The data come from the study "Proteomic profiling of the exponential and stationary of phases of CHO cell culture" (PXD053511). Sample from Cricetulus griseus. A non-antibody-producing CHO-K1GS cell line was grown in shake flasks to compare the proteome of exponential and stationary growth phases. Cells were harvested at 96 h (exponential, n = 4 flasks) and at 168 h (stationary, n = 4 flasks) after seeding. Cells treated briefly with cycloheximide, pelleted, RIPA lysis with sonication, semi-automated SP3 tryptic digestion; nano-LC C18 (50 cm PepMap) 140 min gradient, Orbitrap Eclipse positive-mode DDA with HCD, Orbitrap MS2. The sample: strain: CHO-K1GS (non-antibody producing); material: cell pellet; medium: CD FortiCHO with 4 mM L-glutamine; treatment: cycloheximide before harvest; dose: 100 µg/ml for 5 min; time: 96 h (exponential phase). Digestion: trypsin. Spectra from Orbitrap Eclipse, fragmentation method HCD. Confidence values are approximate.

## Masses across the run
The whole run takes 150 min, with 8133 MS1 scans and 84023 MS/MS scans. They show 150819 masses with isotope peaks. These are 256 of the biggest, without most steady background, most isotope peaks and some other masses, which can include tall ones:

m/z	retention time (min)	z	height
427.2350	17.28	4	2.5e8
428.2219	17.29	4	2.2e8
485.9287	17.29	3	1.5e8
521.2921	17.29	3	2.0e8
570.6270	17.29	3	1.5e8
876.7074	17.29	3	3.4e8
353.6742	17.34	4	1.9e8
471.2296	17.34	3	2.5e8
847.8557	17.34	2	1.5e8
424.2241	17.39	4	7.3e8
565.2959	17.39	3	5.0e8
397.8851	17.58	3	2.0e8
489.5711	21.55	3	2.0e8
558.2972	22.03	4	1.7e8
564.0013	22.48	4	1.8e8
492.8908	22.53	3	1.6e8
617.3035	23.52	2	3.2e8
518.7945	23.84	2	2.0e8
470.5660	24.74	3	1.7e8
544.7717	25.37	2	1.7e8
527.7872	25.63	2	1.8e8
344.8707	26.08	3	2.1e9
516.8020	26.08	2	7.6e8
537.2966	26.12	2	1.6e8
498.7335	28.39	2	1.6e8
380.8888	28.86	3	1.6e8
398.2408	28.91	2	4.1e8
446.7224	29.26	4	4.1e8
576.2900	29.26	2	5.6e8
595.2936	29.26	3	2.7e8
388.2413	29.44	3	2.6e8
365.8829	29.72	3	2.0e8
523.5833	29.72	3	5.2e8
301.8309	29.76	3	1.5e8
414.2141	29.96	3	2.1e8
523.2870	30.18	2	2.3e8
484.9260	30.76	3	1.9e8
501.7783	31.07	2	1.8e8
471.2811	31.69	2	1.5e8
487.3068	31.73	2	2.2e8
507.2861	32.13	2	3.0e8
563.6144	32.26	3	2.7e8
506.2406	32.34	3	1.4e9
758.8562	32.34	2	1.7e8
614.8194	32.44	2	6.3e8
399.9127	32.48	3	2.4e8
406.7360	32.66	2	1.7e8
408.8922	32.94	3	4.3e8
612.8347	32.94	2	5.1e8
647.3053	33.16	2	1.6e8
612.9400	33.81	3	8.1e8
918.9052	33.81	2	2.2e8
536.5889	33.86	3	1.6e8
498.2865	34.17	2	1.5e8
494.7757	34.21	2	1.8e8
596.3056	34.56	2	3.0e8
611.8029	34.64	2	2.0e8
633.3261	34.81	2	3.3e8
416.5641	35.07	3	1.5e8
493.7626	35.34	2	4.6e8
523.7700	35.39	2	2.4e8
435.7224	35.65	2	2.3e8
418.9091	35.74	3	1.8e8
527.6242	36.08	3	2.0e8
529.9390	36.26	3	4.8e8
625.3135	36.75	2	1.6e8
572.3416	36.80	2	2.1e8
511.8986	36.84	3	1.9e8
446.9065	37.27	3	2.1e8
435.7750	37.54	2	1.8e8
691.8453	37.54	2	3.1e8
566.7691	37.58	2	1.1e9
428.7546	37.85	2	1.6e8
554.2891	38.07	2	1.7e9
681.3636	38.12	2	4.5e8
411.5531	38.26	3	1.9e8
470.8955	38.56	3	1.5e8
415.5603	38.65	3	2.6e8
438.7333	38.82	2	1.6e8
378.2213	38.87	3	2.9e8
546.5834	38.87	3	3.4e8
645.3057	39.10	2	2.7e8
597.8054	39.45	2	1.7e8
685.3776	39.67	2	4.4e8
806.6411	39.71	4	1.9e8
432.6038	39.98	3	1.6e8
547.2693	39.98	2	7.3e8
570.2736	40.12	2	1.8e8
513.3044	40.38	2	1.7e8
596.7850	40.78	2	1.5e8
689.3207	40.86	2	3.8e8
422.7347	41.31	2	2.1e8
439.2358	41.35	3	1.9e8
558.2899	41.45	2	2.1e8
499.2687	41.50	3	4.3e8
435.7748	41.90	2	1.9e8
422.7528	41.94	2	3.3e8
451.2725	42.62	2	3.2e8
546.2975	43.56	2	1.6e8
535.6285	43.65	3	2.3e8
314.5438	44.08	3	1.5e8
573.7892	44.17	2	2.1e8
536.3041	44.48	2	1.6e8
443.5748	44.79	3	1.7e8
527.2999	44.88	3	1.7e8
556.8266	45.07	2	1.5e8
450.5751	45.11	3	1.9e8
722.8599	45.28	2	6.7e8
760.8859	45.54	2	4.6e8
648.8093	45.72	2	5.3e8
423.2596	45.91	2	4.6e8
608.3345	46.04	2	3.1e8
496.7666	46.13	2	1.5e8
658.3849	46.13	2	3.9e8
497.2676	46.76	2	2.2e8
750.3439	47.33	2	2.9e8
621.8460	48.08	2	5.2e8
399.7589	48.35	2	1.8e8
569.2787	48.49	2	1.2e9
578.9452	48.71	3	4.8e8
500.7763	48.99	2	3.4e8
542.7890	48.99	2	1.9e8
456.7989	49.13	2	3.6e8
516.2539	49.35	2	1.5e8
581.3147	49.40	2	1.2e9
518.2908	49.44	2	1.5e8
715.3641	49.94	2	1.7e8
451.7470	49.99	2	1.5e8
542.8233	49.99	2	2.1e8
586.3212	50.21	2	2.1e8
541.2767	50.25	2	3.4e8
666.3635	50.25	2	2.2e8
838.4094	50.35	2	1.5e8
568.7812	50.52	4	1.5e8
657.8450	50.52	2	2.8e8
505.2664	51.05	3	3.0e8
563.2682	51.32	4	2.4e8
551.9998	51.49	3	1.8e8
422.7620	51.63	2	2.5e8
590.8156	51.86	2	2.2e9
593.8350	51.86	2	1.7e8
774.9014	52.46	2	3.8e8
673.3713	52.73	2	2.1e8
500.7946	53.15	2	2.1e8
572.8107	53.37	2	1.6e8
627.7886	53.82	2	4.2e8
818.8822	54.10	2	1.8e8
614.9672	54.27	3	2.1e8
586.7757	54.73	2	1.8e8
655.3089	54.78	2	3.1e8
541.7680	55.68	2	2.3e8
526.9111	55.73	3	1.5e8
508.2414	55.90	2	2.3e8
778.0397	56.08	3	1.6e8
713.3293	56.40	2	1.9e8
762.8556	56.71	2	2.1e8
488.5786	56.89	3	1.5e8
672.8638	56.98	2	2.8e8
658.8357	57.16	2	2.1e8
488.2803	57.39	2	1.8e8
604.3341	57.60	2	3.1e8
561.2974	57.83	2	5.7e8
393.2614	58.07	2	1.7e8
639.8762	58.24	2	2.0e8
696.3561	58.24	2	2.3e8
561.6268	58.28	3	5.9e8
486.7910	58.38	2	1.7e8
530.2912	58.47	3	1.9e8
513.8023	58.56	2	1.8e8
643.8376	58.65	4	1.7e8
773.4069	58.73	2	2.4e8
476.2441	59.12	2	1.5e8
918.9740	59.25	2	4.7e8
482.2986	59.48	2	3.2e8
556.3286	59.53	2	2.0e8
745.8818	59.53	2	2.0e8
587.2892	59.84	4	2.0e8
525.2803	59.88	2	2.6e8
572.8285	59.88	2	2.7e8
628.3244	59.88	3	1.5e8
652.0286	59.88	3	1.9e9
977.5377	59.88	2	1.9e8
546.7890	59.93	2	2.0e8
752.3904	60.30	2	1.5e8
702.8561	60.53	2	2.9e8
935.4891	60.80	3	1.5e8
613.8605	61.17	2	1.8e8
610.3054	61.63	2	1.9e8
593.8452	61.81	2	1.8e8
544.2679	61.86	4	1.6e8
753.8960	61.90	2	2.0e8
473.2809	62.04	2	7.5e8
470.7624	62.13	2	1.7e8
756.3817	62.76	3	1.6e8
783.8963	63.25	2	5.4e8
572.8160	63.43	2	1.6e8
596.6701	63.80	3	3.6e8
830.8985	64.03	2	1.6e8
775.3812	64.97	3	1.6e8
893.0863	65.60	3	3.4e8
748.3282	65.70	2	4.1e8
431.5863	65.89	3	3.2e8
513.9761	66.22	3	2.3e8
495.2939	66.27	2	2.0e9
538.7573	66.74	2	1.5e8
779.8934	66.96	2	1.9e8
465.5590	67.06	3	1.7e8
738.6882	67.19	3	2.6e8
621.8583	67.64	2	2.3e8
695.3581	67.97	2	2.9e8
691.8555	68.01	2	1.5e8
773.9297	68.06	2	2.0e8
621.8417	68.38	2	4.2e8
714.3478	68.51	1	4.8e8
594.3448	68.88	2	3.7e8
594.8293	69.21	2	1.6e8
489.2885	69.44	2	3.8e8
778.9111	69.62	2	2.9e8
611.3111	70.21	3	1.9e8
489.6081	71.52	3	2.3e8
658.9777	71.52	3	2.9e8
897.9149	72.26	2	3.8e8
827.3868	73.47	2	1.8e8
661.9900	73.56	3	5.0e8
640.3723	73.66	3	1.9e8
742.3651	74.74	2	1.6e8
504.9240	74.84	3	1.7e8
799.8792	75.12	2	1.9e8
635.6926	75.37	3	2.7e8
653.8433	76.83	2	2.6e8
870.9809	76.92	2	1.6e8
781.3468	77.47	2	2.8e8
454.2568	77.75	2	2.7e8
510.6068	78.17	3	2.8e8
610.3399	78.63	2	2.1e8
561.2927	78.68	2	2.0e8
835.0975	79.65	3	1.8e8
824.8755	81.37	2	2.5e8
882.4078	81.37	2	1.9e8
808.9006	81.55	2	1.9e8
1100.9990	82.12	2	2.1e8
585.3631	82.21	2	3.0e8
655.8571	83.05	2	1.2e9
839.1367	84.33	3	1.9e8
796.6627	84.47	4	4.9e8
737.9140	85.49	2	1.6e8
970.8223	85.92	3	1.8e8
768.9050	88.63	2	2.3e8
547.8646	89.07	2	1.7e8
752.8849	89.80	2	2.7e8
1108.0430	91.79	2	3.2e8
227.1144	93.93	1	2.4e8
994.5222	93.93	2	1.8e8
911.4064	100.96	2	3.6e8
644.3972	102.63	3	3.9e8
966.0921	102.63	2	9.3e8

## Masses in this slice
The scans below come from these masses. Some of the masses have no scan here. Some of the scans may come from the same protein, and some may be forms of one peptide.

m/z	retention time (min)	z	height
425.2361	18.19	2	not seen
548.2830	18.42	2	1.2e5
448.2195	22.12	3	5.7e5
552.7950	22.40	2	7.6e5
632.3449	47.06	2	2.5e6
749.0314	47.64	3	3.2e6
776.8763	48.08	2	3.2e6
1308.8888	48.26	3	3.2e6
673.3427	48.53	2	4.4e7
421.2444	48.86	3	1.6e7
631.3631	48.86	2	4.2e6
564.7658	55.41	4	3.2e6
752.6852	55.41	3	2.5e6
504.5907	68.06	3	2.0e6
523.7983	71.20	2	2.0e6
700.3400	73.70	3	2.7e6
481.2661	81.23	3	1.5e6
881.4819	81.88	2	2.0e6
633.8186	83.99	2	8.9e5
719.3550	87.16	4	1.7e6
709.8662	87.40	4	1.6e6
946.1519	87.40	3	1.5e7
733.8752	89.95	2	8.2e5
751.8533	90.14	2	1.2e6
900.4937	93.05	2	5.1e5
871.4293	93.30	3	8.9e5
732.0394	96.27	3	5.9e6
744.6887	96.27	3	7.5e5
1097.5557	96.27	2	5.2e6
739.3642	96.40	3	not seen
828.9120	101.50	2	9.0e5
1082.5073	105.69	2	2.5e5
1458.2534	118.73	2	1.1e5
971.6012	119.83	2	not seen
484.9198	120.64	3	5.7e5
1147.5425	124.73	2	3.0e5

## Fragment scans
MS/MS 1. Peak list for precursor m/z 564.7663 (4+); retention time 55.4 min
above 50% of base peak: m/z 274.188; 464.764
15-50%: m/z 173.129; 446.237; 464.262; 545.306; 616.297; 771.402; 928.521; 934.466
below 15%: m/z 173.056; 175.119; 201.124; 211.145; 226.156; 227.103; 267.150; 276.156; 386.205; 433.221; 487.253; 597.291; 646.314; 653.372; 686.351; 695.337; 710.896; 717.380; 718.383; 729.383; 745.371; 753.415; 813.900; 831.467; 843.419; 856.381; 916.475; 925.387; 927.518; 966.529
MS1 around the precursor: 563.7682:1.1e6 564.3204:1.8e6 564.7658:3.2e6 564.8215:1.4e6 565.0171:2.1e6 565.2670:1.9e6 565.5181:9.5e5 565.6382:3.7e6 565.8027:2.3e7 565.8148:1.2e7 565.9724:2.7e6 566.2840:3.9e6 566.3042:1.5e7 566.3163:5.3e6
Labelled peaks: 173.056 [b2], 175.119 [y1], 226.156 [int PK], 227.103 [int PE], 274.188 [y2], 386.205 [y7(2+)], 446.237 [y4], 545.306 [y5], 597.291 [y15(3+)], 646.314 [y16(3+)], 695.337 [y17(3+)], 745.371 [y13(2+)], 771.402 [y7], 813.900 [y14(2+)], 856.381 [b14(2+)], 934.466 [y8]
Leading candidate: GDFFYHSENPKYPEVGDVR
Chance of being right: 0.99
Protein: Transmembrane protein 43 (Tmem43, G3GS14)

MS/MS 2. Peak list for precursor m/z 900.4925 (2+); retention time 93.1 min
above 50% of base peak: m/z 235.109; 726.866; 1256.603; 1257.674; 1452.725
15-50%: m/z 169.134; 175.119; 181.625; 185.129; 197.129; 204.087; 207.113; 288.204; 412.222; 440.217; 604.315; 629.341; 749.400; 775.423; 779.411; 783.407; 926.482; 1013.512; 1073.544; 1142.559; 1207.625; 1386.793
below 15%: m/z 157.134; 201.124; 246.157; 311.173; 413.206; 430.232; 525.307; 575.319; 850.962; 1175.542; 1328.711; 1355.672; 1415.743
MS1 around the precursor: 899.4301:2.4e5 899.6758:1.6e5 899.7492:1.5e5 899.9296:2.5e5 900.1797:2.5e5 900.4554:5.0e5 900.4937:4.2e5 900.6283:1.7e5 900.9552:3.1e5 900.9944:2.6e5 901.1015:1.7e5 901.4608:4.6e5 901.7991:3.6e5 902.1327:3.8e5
Labelled peaks: 157.134 [a2], 185.129 [b2], 525.307 [b6-18], 629.341 [y11(2+)], 775.423 [y6], 1257.674 [y11], 1328.711 [y12], 1415.743 [y13]
Leading candidate: ALLSSAPSGQLPLMTWK
Chance of being right: 0.90
Protein: Speckle targeted PIP5K1A-regulated poly(A) polymerase (Tut1, G3I070)
Further peaks fit a co-eluting peptide: AYLPVNESFGFTADLR (2+), giving 175.119 [y1], 235.109 [b2], 288.204 [y2], 575.319 [y5], 779.411 [y7], 926.482 [y8], 1013.512 [y9], 1142.559 [y10], 1256.603 [y11], 1355.672 [y12], 1452.725 [y13]

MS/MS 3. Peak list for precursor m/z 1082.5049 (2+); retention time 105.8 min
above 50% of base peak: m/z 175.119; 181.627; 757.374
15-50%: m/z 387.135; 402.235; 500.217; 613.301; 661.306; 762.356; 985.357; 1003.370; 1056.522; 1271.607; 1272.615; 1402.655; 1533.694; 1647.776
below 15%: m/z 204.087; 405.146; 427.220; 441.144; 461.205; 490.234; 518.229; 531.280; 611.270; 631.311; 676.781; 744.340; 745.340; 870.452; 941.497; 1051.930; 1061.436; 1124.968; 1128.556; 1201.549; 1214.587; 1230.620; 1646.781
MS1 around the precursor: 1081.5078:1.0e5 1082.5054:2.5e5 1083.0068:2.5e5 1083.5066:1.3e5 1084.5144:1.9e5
Labelled peaks: 387.135 [b4-18], 402.235 [y4], 405.146 [b4], 490.234 [a5], 500.217 [b5-18], 518.229 [b5], 531.280 [y5], 611.270 [int PEEPSA], 613.301 [b6-18], 631.311 [b6], 744.340 [b7-18], 757.374 [y7], 762.356 [b7], 870.452 [y8], 941.497 [y9], 1056.522 [y10], 1214.587 [y12], 1271.607 [y13], 1272.615 [y13+i], 1402.655 [y14], 1533.694 [y15], 1646.781 [y16], 1647.776 [y16+i]
Leading candidate: N[Deamidated]GMTILMMGSADALPEEPSAK
Chance of being right: 0.98
Protein: Rho-associated protein kinase 1 (H671_2g6399, A0A061IHR2)

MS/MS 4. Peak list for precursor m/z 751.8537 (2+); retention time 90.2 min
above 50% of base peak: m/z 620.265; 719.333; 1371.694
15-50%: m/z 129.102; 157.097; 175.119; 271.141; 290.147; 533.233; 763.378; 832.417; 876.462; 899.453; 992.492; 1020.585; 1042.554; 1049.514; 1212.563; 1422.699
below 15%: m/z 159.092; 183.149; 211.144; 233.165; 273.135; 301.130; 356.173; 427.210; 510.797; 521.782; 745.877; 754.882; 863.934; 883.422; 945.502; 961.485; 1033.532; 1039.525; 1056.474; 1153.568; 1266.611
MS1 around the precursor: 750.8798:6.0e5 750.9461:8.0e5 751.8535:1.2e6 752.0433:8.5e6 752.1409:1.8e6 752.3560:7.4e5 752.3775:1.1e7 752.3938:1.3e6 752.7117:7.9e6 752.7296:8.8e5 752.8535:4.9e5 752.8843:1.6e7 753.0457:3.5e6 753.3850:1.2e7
Labelled peaks: 175.119 [y1], 763.378 [y6], 876.462 [y7], 1039.525 [y8], 1153.568 [y9]
Leading candidate: SDFNYIENLMTR
Chance of being right: 0.90
Protein: Condensin complex subunit 3 isoform X1 (Ncapg, A0A9J7EZH4)
Further peaks fit a co-eluting peptide: GVNWAAFHPTMPLIVSGADDR (3+), giving 157.097 [b2], 271.141 [b3], 290.147 [y2], 533.233 [y5], 620.265 [y6], 719.333 [y7], 832.417 [y8], 883.422 [b8], 945.502 [y9], 1042.554 [y10], 1212.563 [b11], 1371.694 [y13], 1422.699 [b13]

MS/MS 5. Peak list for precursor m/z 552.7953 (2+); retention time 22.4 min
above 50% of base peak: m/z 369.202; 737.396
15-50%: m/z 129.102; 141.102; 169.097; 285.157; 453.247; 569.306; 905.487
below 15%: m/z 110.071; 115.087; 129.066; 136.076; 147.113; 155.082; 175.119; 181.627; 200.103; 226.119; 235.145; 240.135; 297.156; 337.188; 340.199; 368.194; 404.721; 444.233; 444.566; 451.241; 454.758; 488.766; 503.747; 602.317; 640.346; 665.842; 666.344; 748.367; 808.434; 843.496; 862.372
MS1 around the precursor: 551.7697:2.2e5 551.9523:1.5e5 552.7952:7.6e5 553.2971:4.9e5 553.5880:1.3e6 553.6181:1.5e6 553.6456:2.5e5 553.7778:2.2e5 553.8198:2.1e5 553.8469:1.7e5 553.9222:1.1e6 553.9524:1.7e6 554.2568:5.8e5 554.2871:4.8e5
Labelled peaks: 129.066 [b2], 141.102 [int AP-28], 169.097 [int AP], 175.119 [y1], 200.103 [b3], 240.135 [int AAP], 297.156 [b4], 337.188 [int APAP], 340.199 [a5], 368.194 [b5], 369.202 [y7(2+)], 404.721 [y8(2+)], 453.247 [y9(2+)], 488.766 [y10(2+)], 569.306 [y5], 640.346 [y6], 737.396 [y7], 808.434 [y8], 905.487 [y9]
Leading candidate: GAAPAPAPAPER
Chance of being right: 0.99
Protein: Matrix-remodelling associated 7 (A0A8C2MDD2)

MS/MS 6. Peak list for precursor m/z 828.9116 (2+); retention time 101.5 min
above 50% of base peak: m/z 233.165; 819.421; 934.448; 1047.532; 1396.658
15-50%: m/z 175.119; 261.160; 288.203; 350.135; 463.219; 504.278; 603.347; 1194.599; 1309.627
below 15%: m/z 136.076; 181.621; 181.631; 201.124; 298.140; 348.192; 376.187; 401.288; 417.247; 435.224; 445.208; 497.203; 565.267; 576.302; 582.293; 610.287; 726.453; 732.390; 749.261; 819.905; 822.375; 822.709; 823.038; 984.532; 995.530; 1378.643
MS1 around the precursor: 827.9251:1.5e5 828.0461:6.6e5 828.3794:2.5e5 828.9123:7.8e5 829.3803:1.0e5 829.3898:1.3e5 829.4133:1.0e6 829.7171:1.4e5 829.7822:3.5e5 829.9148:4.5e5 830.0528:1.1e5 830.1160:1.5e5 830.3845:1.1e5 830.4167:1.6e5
Labelled peaks: 175.119 [y1], 201.124 [int LS], 233.165 [a2], 261.160 [b2], 288.203 [y2], 348.192 [b3], 350.135 [int SDF], 376.187 [int DFL], 417.247 [y3], 435.224 [a4], 445.208 [b4-18], 463.219 [b4], 504.278 [y4], 582.293 [a5], 603.347 [y5], 610.287 [b5], 732.390 [y6], 819.421 [y7], 819.905 [precursor-18(2+)], 934.448 [y8], 1047.532 [y9], 1194.599 [y10], 1309.627 [y11], 1378.643 [y12-18], 1396.658 [y12]
Leading candidate: FLSDFLDSEVSELR
Chance of being right: 0.99
Protein: Condensin complex subunit 3 isoform X1 (Ncapg, A0A9J7EZH4)

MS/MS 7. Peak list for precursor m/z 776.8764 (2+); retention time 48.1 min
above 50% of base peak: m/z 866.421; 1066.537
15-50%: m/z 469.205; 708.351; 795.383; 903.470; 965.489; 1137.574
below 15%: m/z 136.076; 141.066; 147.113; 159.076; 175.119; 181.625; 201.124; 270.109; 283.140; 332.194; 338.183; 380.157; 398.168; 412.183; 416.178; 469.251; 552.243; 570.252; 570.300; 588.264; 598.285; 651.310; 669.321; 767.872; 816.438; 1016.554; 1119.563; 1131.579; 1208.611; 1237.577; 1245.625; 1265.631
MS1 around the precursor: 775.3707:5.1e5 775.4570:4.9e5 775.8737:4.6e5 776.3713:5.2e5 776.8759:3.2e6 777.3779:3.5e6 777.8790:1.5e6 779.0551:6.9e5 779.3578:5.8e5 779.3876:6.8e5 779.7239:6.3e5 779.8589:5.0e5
Labelled peaks: 136.076 [imm(Y)], 141.066 [b2-18], 159.076 [b2], 175.119 [y1], 201.124 [int TV], 270.109 [b3-18], 338.183 [y2], 398.168 [b5-18], 416.178 [b5], 469.205 [b6-18], 570.252 [b7-18], 588.264 [b7], 669.321 [b8-18], 708.351 [y5], 767.872 [precursor-18(2+)], 795.383 [y6], 866.421 [y7], 965.489 [y8], 1066.537 [y9], 1119.563 [y10-18], 1137.574 [y10], 1208.611 [y11], 1265.631 [y12]
Leading candidate: GTEGAATVASPC[Carbamidomethyl]LYR
Chance of being right: 0.99
Protein: Protein ARV (H671_3g8989, A0A061IBB2)

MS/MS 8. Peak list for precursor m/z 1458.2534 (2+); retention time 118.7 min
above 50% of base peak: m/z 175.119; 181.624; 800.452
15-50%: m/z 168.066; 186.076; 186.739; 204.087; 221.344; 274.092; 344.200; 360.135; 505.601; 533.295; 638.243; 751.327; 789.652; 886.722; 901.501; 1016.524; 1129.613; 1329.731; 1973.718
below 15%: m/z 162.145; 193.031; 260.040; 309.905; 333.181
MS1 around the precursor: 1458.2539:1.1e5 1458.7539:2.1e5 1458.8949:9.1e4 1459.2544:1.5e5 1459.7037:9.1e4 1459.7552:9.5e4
Labelled peaks: 333.181 [y3], 360.135 [int C[Carbamidomethyl]AQ], 533.295 [y5], 638.243 [b5], 751.327 [b6], 800.452 [y8], 901.501 [y9], 1016.524 [y10], 1129.613 [y11], 1329.731 [y13]
Leading candidate: FMC[Carbamidomethyl]AQLPNPVLDSISIIDTPGILSGEK
Chance of being right: 0.90
Protein: EH domain-containing protein 1 (Ehd1, A0A3L7HW61)

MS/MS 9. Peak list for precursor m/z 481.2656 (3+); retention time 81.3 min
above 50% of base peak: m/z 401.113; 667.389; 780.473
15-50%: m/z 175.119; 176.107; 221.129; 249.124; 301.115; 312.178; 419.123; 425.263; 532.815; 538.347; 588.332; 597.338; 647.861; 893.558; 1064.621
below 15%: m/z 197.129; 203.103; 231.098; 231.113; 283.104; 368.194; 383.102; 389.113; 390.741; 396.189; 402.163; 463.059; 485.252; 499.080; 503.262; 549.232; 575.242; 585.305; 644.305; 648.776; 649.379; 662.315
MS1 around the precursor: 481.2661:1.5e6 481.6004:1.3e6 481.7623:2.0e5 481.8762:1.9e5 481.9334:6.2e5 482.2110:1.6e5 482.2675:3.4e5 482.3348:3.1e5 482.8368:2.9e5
Labelled peaks: 175.119 [y1], 203.103 [int TE-28], 221.129 [a2], 231.098 [int TE], 231.113 [b2-18], 249.124 [b2], 283.104 [int EGN-18], 301.115 [int EGN], 312.178 [y2], 390.741 [y6(2+)], 402.163 [int TEGN], 425.263 [y3], 532.815 [y9(2+)], 538.347 [y4], 549.232 [b5], 588.332 [y10-18(2+)], 597.338 [y10(2+)], 644.305 [b6-18], 647.861 [y11(2+)], 649.379 [y5-18], 662.315 [b6], 667.389 [y5], 780.473 [y6], 893.558 [y7], 1064.621 [y9]
Leading candidate: FTEGNILELLHR
Chance of being right: 0.99
Protein: Condensin complex subunit 3 isoform X1 (Ncapg, A0A9J7EZH4)

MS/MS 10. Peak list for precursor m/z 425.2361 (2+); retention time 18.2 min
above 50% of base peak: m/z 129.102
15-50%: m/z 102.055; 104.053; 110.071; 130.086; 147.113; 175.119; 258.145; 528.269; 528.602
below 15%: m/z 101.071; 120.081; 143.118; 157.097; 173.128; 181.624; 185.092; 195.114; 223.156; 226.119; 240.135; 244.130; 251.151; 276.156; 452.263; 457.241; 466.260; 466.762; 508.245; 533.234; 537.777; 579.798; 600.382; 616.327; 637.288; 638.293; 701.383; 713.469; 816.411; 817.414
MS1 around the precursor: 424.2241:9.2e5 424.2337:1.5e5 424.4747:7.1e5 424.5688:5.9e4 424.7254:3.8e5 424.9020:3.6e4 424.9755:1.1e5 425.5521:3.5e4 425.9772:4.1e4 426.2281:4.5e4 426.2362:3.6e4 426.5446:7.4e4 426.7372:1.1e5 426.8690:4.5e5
Labelled peaks: none
Leading candidate: no peptide assigned

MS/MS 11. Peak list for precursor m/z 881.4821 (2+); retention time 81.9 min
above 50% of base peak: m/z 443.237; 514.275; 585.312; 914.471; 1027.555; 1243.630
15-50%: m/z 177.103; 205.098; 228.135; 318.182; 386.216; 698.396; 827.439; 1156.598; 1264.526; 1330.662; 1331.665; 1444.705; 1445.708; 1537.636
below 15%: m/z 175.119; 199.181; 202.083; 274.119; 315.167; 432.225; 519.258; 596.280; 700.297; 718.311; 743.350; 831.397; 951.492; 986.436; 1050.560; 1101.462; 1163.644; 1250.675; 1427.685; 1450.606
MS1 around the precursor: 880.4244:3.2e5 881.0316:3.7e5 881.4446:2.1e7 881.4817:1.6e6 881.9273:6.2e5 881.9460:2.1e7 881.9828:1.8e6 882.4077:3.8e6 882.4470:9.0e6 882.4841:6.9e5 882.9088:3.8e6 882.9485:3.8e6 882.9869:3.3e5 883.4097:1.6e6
Labelled peaks: 175.119 [y1], 951.492 [y8], 1050.560 [y9], 1163.644 [y10], 1250.675 [y11]
Leading candidate: VIGNQSLVNELTFTAR
Chance of being right: 0.90
Protein: Delta(3,5)-Delta(2,4)-dienoyl-CoA isomerase, mitochondrial (Ech1, A0A8C2QK02)
Further peaks fit a co-eluting peptide: GFLNSSELSELAAGPNR (2+), giving 205.098 [b2], 318.182 [b3], 386.216 [y3], 432.225 [b4], 443.237 [y4], 514.275 [y5], 519.258 [b5], 585.312 [y6], 698.396 [y7], 827.439 [y8], 914.471 [y9], 1027.555 [y10], 1156.598 [y11], 1243.630 [y12], 1330.662 [y13], 1444.705 [y14]

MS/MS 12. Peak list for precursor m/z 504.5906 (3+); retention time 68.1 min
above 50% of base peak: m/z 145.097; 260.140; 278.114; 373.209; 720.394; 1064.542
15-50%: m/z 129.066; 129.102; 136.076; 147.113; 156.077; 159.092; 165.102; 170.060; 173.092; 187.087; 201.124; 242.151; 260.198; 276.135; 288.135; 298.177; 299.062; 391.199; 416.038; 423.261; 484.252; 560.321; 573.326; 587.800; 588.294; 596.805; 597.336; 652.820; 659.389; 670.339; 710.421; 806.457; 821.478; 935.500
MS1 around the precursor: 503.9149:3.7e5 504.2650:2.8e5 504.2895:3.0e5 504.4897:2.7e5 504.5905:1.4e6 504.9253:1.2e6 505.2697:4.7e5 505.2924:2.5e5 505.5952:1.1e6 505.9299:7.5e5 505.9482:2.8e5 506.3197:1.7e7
Labelled peaks: 129.102 [y1-18], 136.076 [imm(Y)], 145.097 [a2], 147.113 [y1], 173.092 [b2], 260.198 [y2], 423.261 [y3], 560.321 [y4], 587.800 [y9-18(2+)], 588.294 [y9-17(2+)], 596.805 [y9(2+)], 659.389 [y5], 670.339 [y10(2+)], 806.457 [y6], 935.500 [y7], 1064.542 [y8]
Leading candidate: TAFQEEFVHYLK
Chance of being right: 0.99
Protein: Condensin complex subunit 3 isoform X1 (Ncapg, A0A9J7EZH4)

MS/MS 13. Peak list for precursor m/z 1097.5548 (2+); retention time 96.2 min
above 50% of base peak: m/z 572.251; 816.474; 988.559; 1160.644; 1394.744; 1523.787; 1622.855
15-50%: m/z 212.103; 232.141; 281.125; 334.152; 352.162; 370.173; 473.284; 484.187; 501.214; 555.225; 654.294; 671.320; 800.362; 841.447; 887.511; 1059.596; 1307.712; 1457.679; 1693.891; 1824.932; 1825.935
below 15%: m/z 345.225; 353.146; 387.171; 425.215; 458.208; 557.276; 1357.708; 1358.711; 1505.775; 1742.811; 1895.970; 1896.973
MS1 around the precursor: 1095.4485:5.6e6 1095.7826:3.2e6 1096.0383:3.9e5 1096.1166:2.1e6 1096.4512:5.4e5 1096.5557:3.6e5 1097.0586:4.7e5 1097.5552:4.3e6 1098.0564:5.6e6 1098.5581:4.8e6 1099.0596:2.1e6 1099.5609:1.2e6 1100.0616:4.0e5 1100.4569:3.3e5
Labelled peaks: 212.103 [b2], 232.141 [y2], 281.125 [b3-18], 345.225 [y3], 352.162 [b4-18], 353.146 [b4-17], 370.173 [b4], 387.171 [int PSAM], 458.208 [int PSAMA], 473.284 [y4], 484.187 [b5-17], 501.214 [b5], 555.225 [b6-17], 557.276 [int PSAMAV], 572.251 [b6], 654.294 [b7-17], 671.320 [b7], 800.362 [b8], 816.474 [y7], 887.511 [y8], 988.559 [y9], 1059.596 [y10], 1160.644 [y11], 1307.712 [y12], 1394.744 [y13], 1457.679 [b15-18], 1505.775 [y14-18], 1523.787 [y14], 1622.855 [y15], 1693.891 [y16], 1824.932 [y17], 1825.935 [y17+i], 1895.970 [y18], 1896.973 [y18+i]
Leading candidate: NPSAMAVESFTATAPFVQIGR
Chance of being right: 0.99
Protein: Transmembrane protein 43 (Tmem43, G3GS14)

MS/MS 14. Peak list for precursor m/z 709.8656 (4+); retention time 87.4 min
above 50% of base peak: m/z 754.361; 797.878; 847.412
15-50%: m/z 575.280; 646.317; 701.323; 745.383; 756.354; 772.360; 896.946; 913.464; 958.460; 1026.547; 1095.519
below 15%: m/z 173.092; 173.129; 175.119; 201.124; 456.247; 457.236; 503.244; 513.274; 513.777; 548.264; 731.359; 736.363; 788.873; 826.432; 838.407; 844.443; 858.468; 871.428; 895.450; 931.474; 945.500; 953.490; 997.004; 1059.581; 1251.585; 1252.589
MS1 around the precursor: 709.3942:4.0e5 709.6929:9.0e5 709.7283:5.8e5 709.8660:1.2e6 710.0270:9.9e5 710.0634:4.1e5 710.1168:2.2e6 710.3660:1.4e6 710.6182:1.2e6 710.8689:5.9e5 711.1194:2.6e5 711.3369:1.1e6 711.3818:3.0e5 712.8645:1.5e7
Labelled peaks: 173.092 [b2], 173.129 [int SL-28], 175.119 [y1], 201.124 [int SL], 456.247 [b5-18], 503.244 [y14(3+)], 548.264 [y10(2+)], 701.323 [y6], 731.359 [b8], 754.361 [y14(2+)], 772.360 [y7], 788.873 [y15-18(2+)], 797.878 [y15(2+)], 826.432 [b9-18], 838.407 [y16-18(2+)], 844.443 [b9], 847.412 [y16(2+)], 871.428 [y8], 896.946 [y17(2+)], 913.464 [b10-18], 931.474 [b10], 953.490 [y18(2+)], 958.460 [y9], 997.004 [y19(2+)], 1026.547 [b11-18], 1095.519 [y10]
Leading candidate: TATSLAEGLSLVVSPDSIHSVAPENEGR
Chance of being right: 0.99
Protein: Transmembrane protein 43 (Tmem43, G3GS14)

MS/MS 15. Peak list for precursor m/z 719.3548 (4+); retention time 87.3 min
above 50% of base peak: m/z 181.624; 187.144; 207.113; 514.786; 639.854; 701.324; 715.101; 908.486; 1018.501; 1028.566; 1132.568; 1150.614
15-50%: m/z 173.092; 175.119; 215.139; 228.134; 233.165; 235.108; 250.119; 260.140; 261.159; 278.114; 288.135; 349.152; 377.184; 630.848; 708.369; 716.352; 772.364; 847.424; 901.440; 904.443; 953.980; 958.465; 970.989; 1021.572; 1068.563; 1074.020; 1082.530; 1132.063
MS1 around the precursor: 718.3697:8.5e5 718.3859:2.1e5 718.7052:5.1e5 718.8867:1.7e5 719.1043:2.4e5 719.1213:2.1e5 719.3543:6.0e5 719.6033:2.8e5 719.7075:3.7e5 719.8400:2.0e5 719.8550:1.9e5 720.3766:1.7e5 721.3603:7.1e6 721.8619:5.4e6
Labelled peaks: 207.113 [a2], 235.108 [b2], 261.159 [y2], 349.152 [b3], 377.184 [int NYV], 904.443 [y15(2+)], 953.980 [y16(2+)], 958.465 [precursor(3+)], 1018.501 [y17(2+)], 1074.020 [y18-17(2+)], 1082.530 [y18(2+)], 1132.063 [y19(2+)], 1132.568 [y19(2+)+i]
Leading candidate: AYNYVVQEVDGYHAFQTLTHIYNK at M+1
Chance of being right: 0.80
Protein: UDP-glucose:glycoprotein glucosyltransferase 1 (Uggt1, A0A9J7EYJ7), if the peptide is right

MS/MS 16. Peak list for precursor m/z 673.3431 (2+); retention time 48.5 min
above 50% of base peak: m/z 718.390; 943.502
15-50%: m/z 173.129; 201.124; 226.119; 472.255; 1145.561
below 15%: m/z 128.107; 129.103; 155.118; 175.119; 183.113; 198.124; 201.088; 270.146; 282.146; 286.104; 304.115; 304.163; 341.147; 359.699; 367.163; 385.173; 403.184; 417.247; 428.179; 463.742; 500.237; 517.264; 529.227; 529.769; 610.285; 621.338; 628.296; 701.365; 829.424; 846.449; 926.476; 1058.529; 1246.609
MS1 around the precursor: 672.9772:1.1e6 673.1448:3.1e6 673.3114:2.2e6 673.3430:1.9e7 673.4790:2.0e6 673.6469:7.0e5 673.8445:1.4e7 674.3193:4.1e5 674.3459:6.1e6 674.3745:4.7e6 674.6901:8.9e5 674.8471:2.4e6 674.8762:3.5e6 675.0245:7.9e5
Labelled peaks: 173.129 [a2], 175.119 [y1], 183.113 [b2-18], 198.124 [int PQ-28], 201.124 [b2], 226.119 [int PQ], 270.146 [b3-18], 286.104 [int TSD-18], 304.115 [int TSD], 304.163 [y2], 341.147 [int DPQ], 359.699 [y6(2+)], 385.173 [b4-18], 403.184 [b4], 417.247 [y3], 428.179 [int SDPQ], 463.742 [y8-17(2+)], 472.255 [y8(2+)], 500.237 [b5], 529.769 [y9(2+)], 610.285 [b6-18], 621.338 [y5], 628.296 [b6], 701.365 [y6-17], 718.390 [y6], 829.424 [y7-17], 846.449 [y7], 926.476 [y8-17], 943.502 [y8], 1058.529 [y9], 1145.561 [y10], 1246.609 [y11]
Leading candidate: VTSDPQPGFLER
Chance of being right: 0.99
Protein: Transmembrane protein 43 (Tmem43, G3GS14)

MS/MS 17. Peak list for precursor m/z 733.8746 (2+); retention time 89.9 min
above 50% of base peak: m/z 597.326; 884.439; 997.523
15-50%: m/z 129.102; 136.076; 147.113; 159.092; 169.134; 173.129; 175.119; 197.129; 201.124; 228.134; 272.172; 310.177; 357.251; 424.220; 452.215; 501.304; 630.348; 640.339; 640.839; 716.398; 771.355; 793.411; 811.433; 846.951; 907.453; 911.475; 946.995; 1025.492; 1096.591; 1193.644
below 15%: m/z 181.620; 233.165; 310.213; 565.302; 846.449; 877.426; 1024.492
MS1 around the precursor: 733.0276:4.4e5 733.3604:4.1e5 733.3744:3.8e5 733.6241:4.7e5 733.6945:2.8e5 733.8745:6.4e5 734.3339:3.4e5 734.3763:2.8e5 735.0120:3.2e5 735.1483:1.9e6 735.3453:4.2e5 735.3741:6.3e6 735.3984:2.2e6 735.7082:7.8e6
Labelled peaks: 129.102 [y1-18], 136.076 [imm(Y)], 147.113 [y1], 169.134 [int PV-28], 197.129 [int PV], 228.134 [int LN], 310.177 [y2], 310.213 [int PVL], 452.215 [b5-18], 565.302 [b6-18], 597.326 [y10(2+)], 640.839 [y11(2+)], 771.355 [y6], 793.411 [b8-17], 884.439 [y7], 997.523 [y8], 1096.591 [y9], 1193.644 [y10]
Leading candidate: EGSPVLLNCLMYK
Chance of being right: 0.99
Protein: Dolichyl-diphosphooligosaccharide--protein glycosyltransferase subunit STT3A (Stt3a, A0A9J7JKB1)

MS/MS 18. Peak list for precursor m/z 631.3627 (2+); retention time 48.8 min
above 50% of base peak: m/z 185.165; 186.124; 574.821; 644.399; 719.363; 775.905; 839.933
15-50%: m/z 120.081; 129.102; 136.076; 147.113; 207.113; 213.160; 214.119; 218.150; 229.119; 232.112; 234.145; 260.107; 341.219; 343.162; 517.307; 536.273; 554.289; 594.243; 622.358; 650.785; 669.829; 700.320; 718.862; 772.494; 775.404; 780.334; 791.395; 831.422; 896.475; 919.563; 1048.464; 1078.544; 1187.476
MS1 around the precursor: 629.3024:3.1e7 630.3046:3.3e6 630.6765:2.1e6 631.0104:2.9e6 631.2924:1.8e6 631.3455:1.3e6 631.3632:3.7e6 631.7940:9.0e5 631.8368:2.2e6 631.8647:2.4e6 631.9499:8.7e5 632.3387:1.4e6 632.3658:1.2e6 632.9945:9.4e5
Labelled peaks: 120.081 [imm(F)], 129.102 [y1-18], 147.113 [y1], 229.119 [b2], 234.145 [y2], 343.162 [b3], 517.307 [y9(2+)], 574.821 [y10(2+)], 622.358 [precursor-18(2+)], 644.399 [y6], 772.494 [y7], 919.563 [y8]
Leading candidate: IDNFKPLSLSK
Chance of being right: 0.99
Protein: Transmembrane protein 43 (Tmem43, G3GS14)

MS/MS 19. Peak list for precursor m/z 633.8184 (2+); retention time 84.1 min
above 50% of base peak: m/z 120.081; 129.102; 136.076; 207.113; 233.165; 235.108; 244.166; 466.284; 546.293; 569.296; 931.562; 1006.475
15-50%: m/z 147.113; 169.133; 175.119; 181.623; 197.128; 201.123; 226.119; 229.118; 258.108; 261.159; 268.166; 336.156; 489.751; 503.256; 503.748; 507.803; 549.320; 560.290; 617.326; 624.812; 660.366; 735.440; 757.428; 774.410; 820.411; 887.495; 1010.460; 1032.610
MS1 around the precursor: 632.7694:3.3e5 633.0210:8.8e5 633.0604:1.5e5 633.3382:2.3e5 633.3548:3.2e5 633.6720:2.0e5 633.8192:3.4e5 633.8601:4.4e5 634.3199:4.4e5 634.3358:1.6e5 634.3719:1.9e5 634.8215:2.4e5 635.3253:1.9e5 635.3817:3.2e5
Labelled peaks: none
Leading candidate: no reliable match

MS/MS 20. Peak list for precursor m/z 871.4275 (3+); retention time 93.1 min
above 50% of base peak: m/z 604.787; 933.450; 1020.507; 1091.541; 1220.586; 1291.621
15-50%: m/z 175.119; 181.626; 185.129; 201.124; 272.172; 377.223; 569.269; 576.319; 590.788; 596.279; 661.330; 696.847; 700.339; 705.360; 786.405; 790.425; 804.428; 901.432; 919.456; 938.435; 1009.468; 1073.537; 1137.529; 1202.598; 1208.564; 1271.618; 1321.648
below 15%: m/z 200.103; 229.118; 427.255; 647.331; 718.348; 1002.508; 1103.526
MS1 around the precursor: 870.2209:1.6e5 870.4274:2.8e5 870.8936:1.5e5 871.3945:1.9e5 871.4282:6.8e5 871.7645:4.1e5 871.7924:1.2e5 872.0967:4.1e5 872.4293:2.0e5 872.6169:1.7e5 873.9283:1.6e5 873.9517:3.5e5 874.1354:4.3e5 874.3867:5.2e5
Labelled peaks: 185.129 [int LA], 200.103 [int AQ], 201.124 [int VE-28], 229.118 [int VE], 377.223 [y3], 569.269 [b11(2+)], 576.319 [y5], 596.279 [b12-17(2+)], 604.787 [b12(2+)], 661.330 [b13(2+)], 696.847 [b14(2+)], 705.360 [y6], 804.428 [y7], 919.456 [y8], 938.435 [b9], 1009.468 [b10], 1020.507 [y9], 1073.537 [y10-18], 1091.541 [y10], 1137.529 [b11], 1208.564 [b12], 1220.586 [y11], 1291.621 [y12], 1321.648 [b13]
Leading candidate: GVDSNSHQLAQALAEATDVEAQMVK
Chance of being right: 0.99
Protein: Speckle targeted PIP5K1A-regulated poly(A) polymerase (Tut1, G3I070)

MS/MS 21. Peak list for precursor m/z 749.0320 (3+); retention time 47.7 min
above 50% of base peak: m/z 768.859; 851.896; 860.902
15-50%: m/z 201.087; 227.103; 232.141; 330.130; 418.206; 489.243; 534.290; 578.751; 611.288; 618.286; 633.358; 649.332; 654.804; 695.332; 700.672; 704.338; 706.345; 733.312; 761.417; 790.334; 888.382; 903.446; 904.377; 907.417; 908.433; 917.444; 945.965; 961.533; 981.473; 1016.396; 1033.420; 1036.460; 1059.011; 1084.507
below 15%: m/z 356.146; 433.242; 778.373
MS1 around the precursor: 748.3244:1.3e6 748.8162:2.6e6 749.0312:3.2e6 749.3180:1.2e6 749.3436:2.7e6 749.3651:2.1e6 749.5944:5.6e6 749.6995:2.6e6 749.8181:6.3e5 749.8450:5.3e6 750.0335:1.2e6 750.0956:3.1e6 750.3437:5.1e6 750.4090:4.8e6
Labelled peaks: 433.242 [y4], 534.290 [y5], 633.358 [y6], 706.345 [y19(3+)], 761.417 [y7], 945.965 [y17(2+)], 961.533 [y9], 1059.011 [y19(2+)]
Leading candidate: GAPEELSGHNYESLQVTSAQK
Chance of being right: 0.90
Protein: Delta(3,5)-Delta(2,4)-dienoyl-CoA isomerase, mitochondrial (Ech1, A0A8C2QK02)
Further peaks fit a co-eluting peptide: FPDREENPVHSVEPSIQENGDEAGEGR (4+), giving 232.141 [y2], 418.206 [y4], 489.243 [y5], 618.286 [y6], 733.312 [y7], 790.334 [y8], 888.382 [b7], 904.377 [y9], 1033.420 [y10], 1084.507 [b9]

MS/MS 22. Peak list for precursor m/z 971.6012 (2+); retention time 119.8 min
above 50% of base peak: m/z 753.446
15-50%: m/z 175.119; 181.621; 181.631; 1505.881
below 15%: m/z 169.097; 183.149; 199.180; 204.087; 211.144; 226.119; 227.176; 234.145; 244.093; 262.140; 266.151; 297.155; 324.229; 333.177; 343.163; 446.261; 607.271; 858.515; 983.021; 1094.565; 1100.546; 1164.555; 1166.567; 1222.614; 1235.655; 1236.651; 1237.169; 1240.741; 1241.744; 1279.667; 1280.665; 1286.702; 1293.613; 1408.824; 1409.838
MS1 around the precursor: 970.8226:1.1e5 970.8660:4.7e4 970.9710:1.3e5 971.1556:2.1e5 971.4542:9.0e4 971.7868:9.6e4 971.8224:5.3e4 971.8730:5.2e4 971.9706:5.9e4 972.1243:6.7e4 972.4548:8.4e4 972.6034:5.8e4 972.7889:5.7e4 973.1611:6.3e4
Labelled peaks: 169.097 [int PA], 175.119 [y1], 183.149 [int IP-28], 199.180 [a2], 211.144 [int IP], 226.119 [int PQ], 227.176 [b2], 266.151 [int PPA], 324.229 [b3], 753.446 [y14(2+)], 858.515 [y16(2+)], 1240.741 [y11], 1241.744 [y11+i], 1408.824 [y13], 1409.838 [y13+i], 1505.881 [y14]
Leading candidate: LIPLPPAPFPQIVTALVR
Chance of being right: 0.90
Protein: Speckle targeted PIP5K1A-regulated poly(A) polymerase (Tut1, G3I070)

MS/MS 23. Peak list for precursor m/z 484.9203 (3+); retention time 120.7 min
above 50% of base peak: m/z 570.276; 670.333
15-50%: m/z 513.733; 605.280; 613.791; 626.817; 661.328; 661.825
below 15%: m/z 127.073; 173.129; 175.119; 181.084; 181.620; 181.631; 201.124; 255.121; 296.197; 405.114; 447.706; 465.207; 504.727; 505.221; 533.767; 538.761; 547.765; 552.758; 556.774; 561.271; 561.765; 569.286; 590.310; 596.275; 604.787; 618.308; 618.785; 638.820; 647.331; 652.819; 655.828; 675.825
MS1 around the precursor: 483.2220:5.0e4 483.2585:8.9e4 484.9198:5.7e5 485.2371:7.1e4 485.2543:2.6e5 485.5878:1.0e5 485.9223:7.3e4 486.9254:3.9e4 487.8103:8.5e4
Labelled peaks: none
Leading candidate: not identified

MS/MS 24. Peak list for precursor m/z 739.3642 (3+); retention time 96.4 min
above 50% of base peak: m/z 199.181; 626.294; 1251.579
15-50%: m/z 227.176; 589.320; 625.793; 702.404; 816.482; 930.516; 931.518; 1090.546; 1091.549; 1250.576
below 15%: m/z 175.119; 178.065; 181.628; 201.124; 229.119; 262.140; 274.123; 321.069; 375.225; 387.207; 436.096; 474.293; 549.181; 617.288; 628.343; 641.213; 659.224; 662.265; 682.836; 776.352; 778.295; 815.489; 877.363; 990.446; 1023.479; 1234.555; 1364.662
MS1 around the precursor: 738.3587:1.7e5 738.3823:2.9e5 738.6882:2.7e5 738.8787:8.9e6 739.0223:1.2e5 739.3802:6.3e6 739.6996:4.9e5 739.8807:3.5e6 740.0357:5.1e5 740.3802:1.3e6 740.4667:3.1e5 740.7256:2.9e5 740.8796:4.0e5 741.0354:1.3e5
Labelled peaks: none
Leading candidate: none found

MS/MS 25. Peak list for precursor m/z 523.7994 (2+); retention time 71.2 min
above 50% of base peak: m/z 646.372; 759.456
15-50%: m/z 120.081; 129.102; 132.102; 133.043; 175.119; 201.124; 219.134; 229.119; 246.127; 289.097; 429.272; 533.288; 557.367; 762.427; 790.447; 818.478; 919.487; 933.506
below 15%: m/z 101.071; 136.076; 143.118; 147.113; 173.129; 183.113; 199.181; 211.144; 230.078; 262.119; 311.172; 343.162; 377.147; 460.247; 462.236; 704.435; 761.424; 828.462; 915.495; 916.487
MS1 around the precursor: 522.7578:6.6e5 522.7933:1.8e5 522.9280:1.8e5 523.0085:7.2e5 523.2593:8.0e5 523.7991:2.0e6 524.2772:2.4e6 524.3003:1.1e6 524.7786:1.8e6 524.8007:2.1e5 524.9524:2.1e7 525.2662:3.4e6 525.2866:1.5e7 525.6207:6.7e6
Compared with scan 18, the neutral mass is about 215.13 Da lighter. The peaks in common include scan 18's b2 and b3. Moved by the same mass: scan 18's y6 to 429.272 (y4 here), y7 to 557.367 (y5 here), y8 to 704.435 (y6 here).
Labelled peaks: 120.081 [imm(F)], 132.102 [y1], 201.124 [a2], 219.134 [y2], 229.119 [b2], 343.162 [b3], 377.147 [int DNF], 429.272 [y4], 557.367 [y5], 704.435 [y6], 818.478 [y7], 828.462 [b7], 915.495 [b8], 916.487 [y8-17], 933.506 [y8]
Leading candidate: IDNFKPLSL
Chance of being right: 0.99
Protein: Transmembrane protein 43 (Tmem43, G3GS14)

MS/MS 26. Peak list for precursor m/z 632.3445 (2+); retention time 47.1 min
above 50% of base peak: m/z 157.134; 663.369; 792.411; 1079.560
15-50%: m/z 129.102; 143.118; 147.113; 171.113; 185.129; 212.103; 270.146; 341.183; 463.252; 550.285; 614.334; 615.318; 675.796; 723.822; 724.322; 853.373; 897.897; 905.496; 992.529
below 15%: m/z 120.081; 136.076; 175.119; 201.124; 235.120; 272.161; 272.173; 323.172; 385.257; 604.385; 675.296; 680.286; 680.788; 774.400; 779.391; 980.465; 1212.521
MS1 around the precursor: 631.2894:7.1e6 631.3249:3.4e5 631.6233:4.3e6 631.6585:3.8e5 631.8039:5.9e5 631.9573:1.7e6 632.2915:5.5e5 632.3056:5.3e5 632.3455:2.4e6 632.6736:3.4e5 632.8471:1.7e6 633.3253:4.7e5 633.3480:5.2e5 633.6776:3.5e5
Labelled peaks: 129.102 [y1-18], 147.113 [y1], 157.134 [a2], 185.129 [b2], 201.124 [int LS], 272.161 [b3], 341.183 [b4-18], 463.252 [y5], 550.285 [y6], 663.369 [y7], 774.400 [y8-18], 792.411 [y8], 905.496 [y9], 992.529 [y10], 1079.560 [y11]
Leading candidate: ALSSLELSSGATK
Chance of being right: 0.99
Protein: Condensin complex subunit 3 isoform X1 (Ncapg, A0A9J7EZH4)

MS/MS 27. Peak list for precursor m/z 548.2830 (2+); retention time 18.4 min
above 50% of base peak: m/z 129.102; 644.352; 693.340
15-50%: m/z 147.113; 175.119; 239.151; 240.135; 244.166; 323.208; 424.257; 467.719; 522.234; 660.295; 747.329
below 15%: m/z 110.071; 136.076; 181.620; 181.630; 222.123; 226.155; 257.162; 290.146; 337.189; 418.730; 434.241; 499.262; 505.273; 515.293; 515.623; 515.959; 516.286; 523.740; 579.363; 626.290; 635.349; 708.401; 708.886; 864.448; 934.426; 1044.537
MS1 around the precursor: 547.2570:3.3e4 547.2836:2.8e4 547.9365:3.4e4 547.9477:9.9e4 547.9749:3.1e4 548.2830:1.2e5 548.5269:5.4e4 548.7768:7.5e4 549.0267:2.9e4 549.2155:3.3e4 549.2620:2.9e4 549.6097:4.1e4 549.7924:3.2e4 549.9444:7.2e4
Labelled peaks: none
Leading candidate: unassigned

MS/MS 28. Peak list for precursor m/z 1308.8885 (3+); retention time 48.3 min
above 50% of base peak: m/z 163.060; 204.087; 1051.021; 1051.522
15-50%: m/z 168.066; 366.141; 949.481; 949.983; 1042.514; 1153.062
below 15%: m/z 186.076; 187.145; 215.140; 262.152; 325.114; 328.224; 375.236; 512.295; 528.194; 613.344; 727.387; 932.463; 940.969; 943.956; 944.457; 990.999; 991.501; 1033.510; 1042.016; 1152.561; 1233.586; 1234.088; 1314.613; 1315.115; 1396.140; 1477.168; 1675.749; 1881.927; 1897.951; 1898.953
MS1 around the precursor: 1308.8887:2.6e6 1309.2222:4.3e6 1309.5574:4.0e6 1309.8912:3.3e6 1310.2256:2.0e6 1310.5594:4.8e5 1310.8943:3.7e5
Labelled peaks: 168.066 [ox HexNAc-2H2O], 186.076 [ox HexNAc-H2O], 187.145 [a2], 204.087 [ox HexNAc], 215.140 [b2], 262.152 [y2], 328.224 [b3], 366.141 [ox HexHexNAc], 375.236 [y3], 512.295 [y4], 528.194 [ox Hex2HexNAc], 613.344 [y5], 727.387 [y6], 949.481 [Y0(2+)], 949.983 [Y0(2+)+i], 1051.021 [Y1(2+)], 1051.522 [Y1(2+)+i], 1152.561 [Y2(2+)], 1153.062 [Y2(2+)+i], 1233.586 [Y3(2+)], 1234.088 [Y3(2+)+i], 1314.613 [Y4(2+)], 1315.115 [Y4(2+)+i], 1897.951 [Y0], 1898.953 [Y0+i]
Leading candidate: TILVDNNTWNNTHISR and an N-glycan of composition HexNAc2Hex10 (+2026.687 Da), position not fixed by the fragments
Chance of being right: 0.90
Protein: Dolichyl-diphosphooligosaccharide--protein glycosyltransferase subunit STT3A (Stt3a, A0A9J7JKB1)

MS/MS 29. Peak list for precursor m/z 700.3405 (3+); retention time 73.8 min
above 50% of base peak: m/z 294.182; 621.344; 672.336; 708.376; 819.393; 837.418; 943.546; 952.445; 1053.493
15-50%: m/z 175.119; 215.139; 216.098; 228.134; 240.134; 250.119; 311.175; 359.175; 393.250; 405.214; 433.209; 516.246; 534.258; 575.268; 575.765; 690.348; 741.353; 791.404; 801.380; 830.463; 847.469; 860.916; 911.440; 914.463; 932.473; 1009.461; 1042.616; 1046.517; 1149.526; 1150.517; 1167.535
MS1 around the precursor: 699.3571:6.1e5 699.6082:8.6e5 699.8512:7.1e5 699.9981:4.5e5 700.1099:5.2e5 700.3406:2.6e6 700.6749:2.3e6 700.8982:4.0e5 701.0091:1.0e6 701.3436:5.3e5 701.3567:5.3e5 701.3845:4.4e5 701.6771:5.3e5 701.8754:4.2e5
Labelled peaks: 216.098 [int NT], 228.134 [int LN], 240.134 [b2-18], 294.182 [y2], 311.175 [y5(2+)], 393.250 [y3], 405.214 [b3], 433.209 [int FEGV], 516.246 [b4-18], 534.258 [b4], 575.268 [y10-18(2+)], 575.765 [y10-18(2+)+i], 621.344 [y5], 672.336 [b6-18], 690.348 [b6], 708.376 [y6], 801.380 [b7-18], 819.393 [b7], 837.418 [y7], 914.463 [b8-18], 932.473 [b8], 952.445 [y8], 1046.517 [b9], 1053.493 [y9], 1149.526 [y10-18], 1150.517 [y10-17], 1167.535 [y10]
Leading candidate: EKFEGVELNTDESPMVFK
Chance of being right: 0.99
Protein: Rho-associated protein kinase 1 (H671_2g6399, A0A061IHR2)

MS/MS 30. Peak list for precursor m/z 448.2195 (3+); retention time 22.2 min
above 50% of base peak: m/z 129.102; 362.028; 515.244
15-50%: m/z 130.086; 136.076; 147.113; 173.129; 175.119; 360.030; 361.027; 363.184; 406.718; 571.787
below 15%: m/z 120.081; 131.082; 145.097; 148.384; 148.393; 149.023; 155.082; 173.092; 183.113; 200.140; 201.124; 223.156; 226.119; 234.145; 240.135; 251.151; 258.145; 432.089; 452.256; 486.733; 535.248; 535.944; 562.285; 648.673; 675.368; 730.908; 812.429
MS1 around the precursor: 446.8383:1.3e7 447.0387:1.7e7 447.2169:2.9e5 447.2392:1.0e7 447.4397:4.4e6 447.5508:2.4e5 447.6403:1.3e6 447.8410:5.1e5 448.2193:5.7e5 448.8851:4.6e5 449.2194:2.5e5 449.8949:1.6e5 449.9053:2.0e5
Labelled peaks: 129.102 [y1-18], 130.086 [y1-17], 147.113 [y1], 173.092 [a2], 406.718 [y7(2+)], 486.733 [y8(2+)], 515.244 [y9(2+)], 562.285 [y5], 571.787 [y10(2+)], 675.368 [y6], 812.429 [y7]
Leading candidate: EALGC[Carbamidomethyl]HIEQGTK
Chance of being right: 0.99
Protein: Speckle targeted PIP5K1A-regulated poly(A) polymerase (Tut1, G3I070)

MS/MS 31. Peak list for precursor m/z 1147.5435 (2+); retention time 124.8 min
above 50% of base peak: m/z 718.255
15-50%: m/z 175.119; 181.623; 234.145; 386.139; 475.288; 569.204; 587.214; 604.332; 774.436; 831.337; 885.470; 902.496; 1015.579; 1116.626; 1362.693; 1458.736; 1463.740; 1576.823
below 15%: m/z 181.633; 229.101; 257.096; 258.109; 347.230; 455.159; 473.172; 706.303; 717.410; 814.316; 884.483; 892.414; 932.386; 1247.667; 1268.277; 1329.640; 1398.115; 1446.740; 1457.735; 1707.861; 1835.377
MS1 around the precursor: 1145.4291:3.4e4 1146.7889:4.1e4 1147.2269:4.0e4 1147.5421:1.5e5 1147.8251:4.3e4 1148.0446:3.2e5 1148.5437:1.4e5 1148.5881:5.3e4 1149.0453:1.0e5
Labelled peaks: 229.101 [a2], 234.145 [y2], 257.096 [b2], 258.109 [int EQ], 347.230 [y3], 386.139 [b3], 455.159 [b4-18], 473.172 [b4], 475.288 [y4], 569.204 [b5-18], 587.214 [b5], 604.332 [y5], 717.410 [y6], 718.255 [b6], 774.436 [y7], 814.316 [b7-17], 831.337 [b7], 884.483 [y8-18], 885.470 [y8-17], 902.496 [y8], 932.386 [b8], 1015.579 [y9], 1116.626 [y10], 1247.667 [y11], 1362.693 [y12], 1463.740 [y13], 1576.823 [y14], 1707.861 [y15]
Leading candidate: C[Pyro-carbamidomethyl]IESNMLTDMTLQGIEQISK
Chance of being right: 0.75
Protein: DNA-directed RNA polymerase II subunit RPB1 (POLR2A, P11414), if the peptide is right

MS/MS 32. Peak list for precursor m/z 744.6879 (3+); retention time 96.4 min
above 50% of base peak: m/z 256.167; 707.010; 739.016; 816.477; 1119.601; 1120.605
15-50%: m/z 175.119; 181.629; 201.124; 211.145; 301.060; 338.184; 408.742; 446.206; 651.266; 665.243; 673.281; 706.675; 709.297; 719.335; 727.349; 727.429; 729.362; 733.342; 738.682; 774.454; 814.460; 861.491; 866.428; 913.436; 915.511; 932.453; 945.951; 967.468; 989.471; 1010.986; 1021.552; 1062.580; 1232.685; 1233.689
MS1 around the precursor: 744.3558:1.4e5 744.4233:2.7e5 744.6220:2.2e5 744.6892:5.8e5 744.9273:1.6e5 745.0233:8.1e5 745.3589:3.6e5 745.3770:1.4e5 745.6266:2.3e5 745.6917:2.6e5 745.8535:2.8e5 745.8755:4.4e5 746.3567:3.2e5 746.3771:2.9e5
Labelled peaks: 175.119 [y1], 408.742 [y7(2+)], 706.675 [y20(3+)], 707.010 [y20(3+)+i], 738.682 [precursor-18(3+)], 739.016 [precursor-17(3+)], 816.477 [y7], 866.428 [y16(2+)], 967.468 [y18(2+)], 1010.986 [y19(2+)]
Leading candidate: NPSAMAVESFTATAPFVQIGR, carrying a calcium ion in place of two protons (+37.947 Da) at an undetermined site
Chance of being right: 0.40
Protein: Transmembrane protein 43 (Tmem43, G3GS14), if the peptide is right

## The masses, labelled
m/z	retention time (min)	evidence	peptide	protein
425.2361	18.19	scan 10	not assigned	-
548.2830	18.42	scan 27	not assigned	-
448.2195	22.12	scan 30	EALGC[Carbamidomethyl]HIEQGTK	Tut1
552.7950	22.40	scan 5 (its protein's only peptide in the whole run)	GAAPAPAPAPER	Matrix-remodelling associated 7 (A0A8C2MDD2) (rests on one peptide)
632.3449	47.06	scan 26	ALSSLELSSGATK	Ncapg
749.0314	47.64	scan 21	GAPEELSGHNYESLQVTSAQK	Ech1
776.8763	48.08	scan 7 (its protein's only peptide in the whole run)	GTEGAATVASPC[Carbamidomethyl]LYR	Protein ARV (A0A061IBB2) (rests on one peptide)
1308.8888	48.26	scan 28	TILVDNNTWNNTHISR and an N-glycan of composition HexNAc2Hex10 (+2026.687 Da), position not fixed by the fragments	Stt3a
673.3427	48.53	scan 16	VTSDPQPGFLER	Tmem43
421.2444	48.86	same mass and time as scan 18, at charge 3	IDNFKPLSLSK	Tmem43
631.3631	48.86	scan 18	IDNFKPLSLSK	Tmem43
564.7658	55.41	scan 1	GDFFYHSENPKYPEVGDVR	Tmem43
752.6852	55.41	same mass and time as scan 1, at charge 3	GDFFYHSENPKYPEVGDVR	Tmem43
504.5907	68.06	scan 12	TAFQEEFVHYLK	Ncapg
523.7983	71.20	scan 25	IDNFKPLSL	Tmem43
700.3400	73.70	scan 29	EKFEGVELNTDESPMVFK	Rho-associated protein kinase 1 (A0A061IHR2)
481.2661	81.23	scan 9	FTEGNILELLHR	Ncapg
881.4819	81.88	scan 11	VIGNQSLVNELTFTAR	Ech1
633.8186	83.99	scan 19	not assigned	-
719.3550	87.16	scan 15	AYNYVVQEVDGYHAFQTLTHIYNK at M+1 (uncertain)	Uggt1, if the peptide is right
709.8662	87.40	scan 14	TATSLAEGLSLVVSPDSIHSVAPENEGR	Tmem43
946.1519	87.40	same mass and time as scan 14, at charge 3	TATSLAEGLSLVVSPDSIHSVAPENEGR	Tmem43
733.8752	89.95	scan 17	EGSPVLLNCLMYK	Stt3a
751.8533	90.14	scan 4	SDFNYIENLMTR	Ncapg
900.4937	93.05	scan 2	ALLSSAPSGQLPLMTWK	Tut1
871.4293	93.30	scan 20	GVDSNSHQLAQALAEATDVEAQMVK	Tut1
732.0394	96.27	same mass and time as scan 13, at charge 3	NPSAMAVESFTATAPFVQIGR	Tmem43
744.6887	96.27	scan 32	NPSAMAVESFTATAPFVQIGR with a calcium ion in place of two protons (+37.947 Da); the site is not settled (only a guess)	Tmem43, if the peptide is right
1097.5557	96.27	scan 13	NPSAMAVESFTATAPFVQIGR	Tmem43
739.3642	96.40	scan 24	not assigned	-
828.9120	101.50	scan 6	FLSDFLDSEVSELR	Ncapg
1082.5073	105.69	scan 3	N[Deamidated]GMTILMMGSADALPEEPSAK	Rho-associated protein kinase 1 (A0A061IHR2)
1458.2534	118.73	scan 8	FMC[Carbamidomethyl]AQLPNPVLDSISIIDTPGILSGEK	Ehd1
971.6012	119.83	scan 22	LIPLPPAPFPQIVTALVR	Tut1
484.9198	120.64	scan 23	not assigned	-
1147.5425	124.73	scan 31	C[Pyro-carbamidomethyl]IESNMLTDMTLQGIEQISK (uncertain)	POLR2A, if the peptide is right

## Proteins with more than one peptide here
- Scans 1, 13, 14, 16, 18 and 25: 6 peptides of Transmembrane protein 43 (Tmem43, G3GS14). These scans cover residues 17-28, 60-87, 169-189, 200-210 and 222-240 of its 400 residues. Scan 32 may belong here too.
- Scans 2, 20, 22 and 30: 4 peptides of Speckle targeted PIP5K1A-regulated poly(A) polymerase (Tut1, G3I070). These scans cover residues 141-165, 604-621, 625-636 and 700-716 of its 861 residues.
- Scans 3 and 29: 2 peptides of Rho-associated protein kinase 1 (H671_2g6399, A0A061IHR2). These scans cover residues 1418-1435 and 1470-1490 of its 1898 residues.
- Scans 4, 6, 9, 12 and 26: 5 peptides of Condensin complex subunit 3 isoform X1 (Ncapg, A0A9J7EZH4). These scans cover residues 42-53, 275-286, 386-397, 692-705 and 850-862 of its 1003 residues.
- Scans 11 and 21: 2 peptides of Delta(3,5)-Delta(2,4)-dienoyl-CoA isomerase, mitochondrial (Ech1, A0A8C2QK02). These scans cover residues 45-65 and 214-229 of its 327 residues.
- Scans 17 and 28: 2 peptides of Dolichyl-diphosphooligosaccharide--protein glycosyltransferase subunit STT3A (Stt3a, A0A9J7JKB1). These scans cover residues 587-602 and 677-689 of its 753 residues.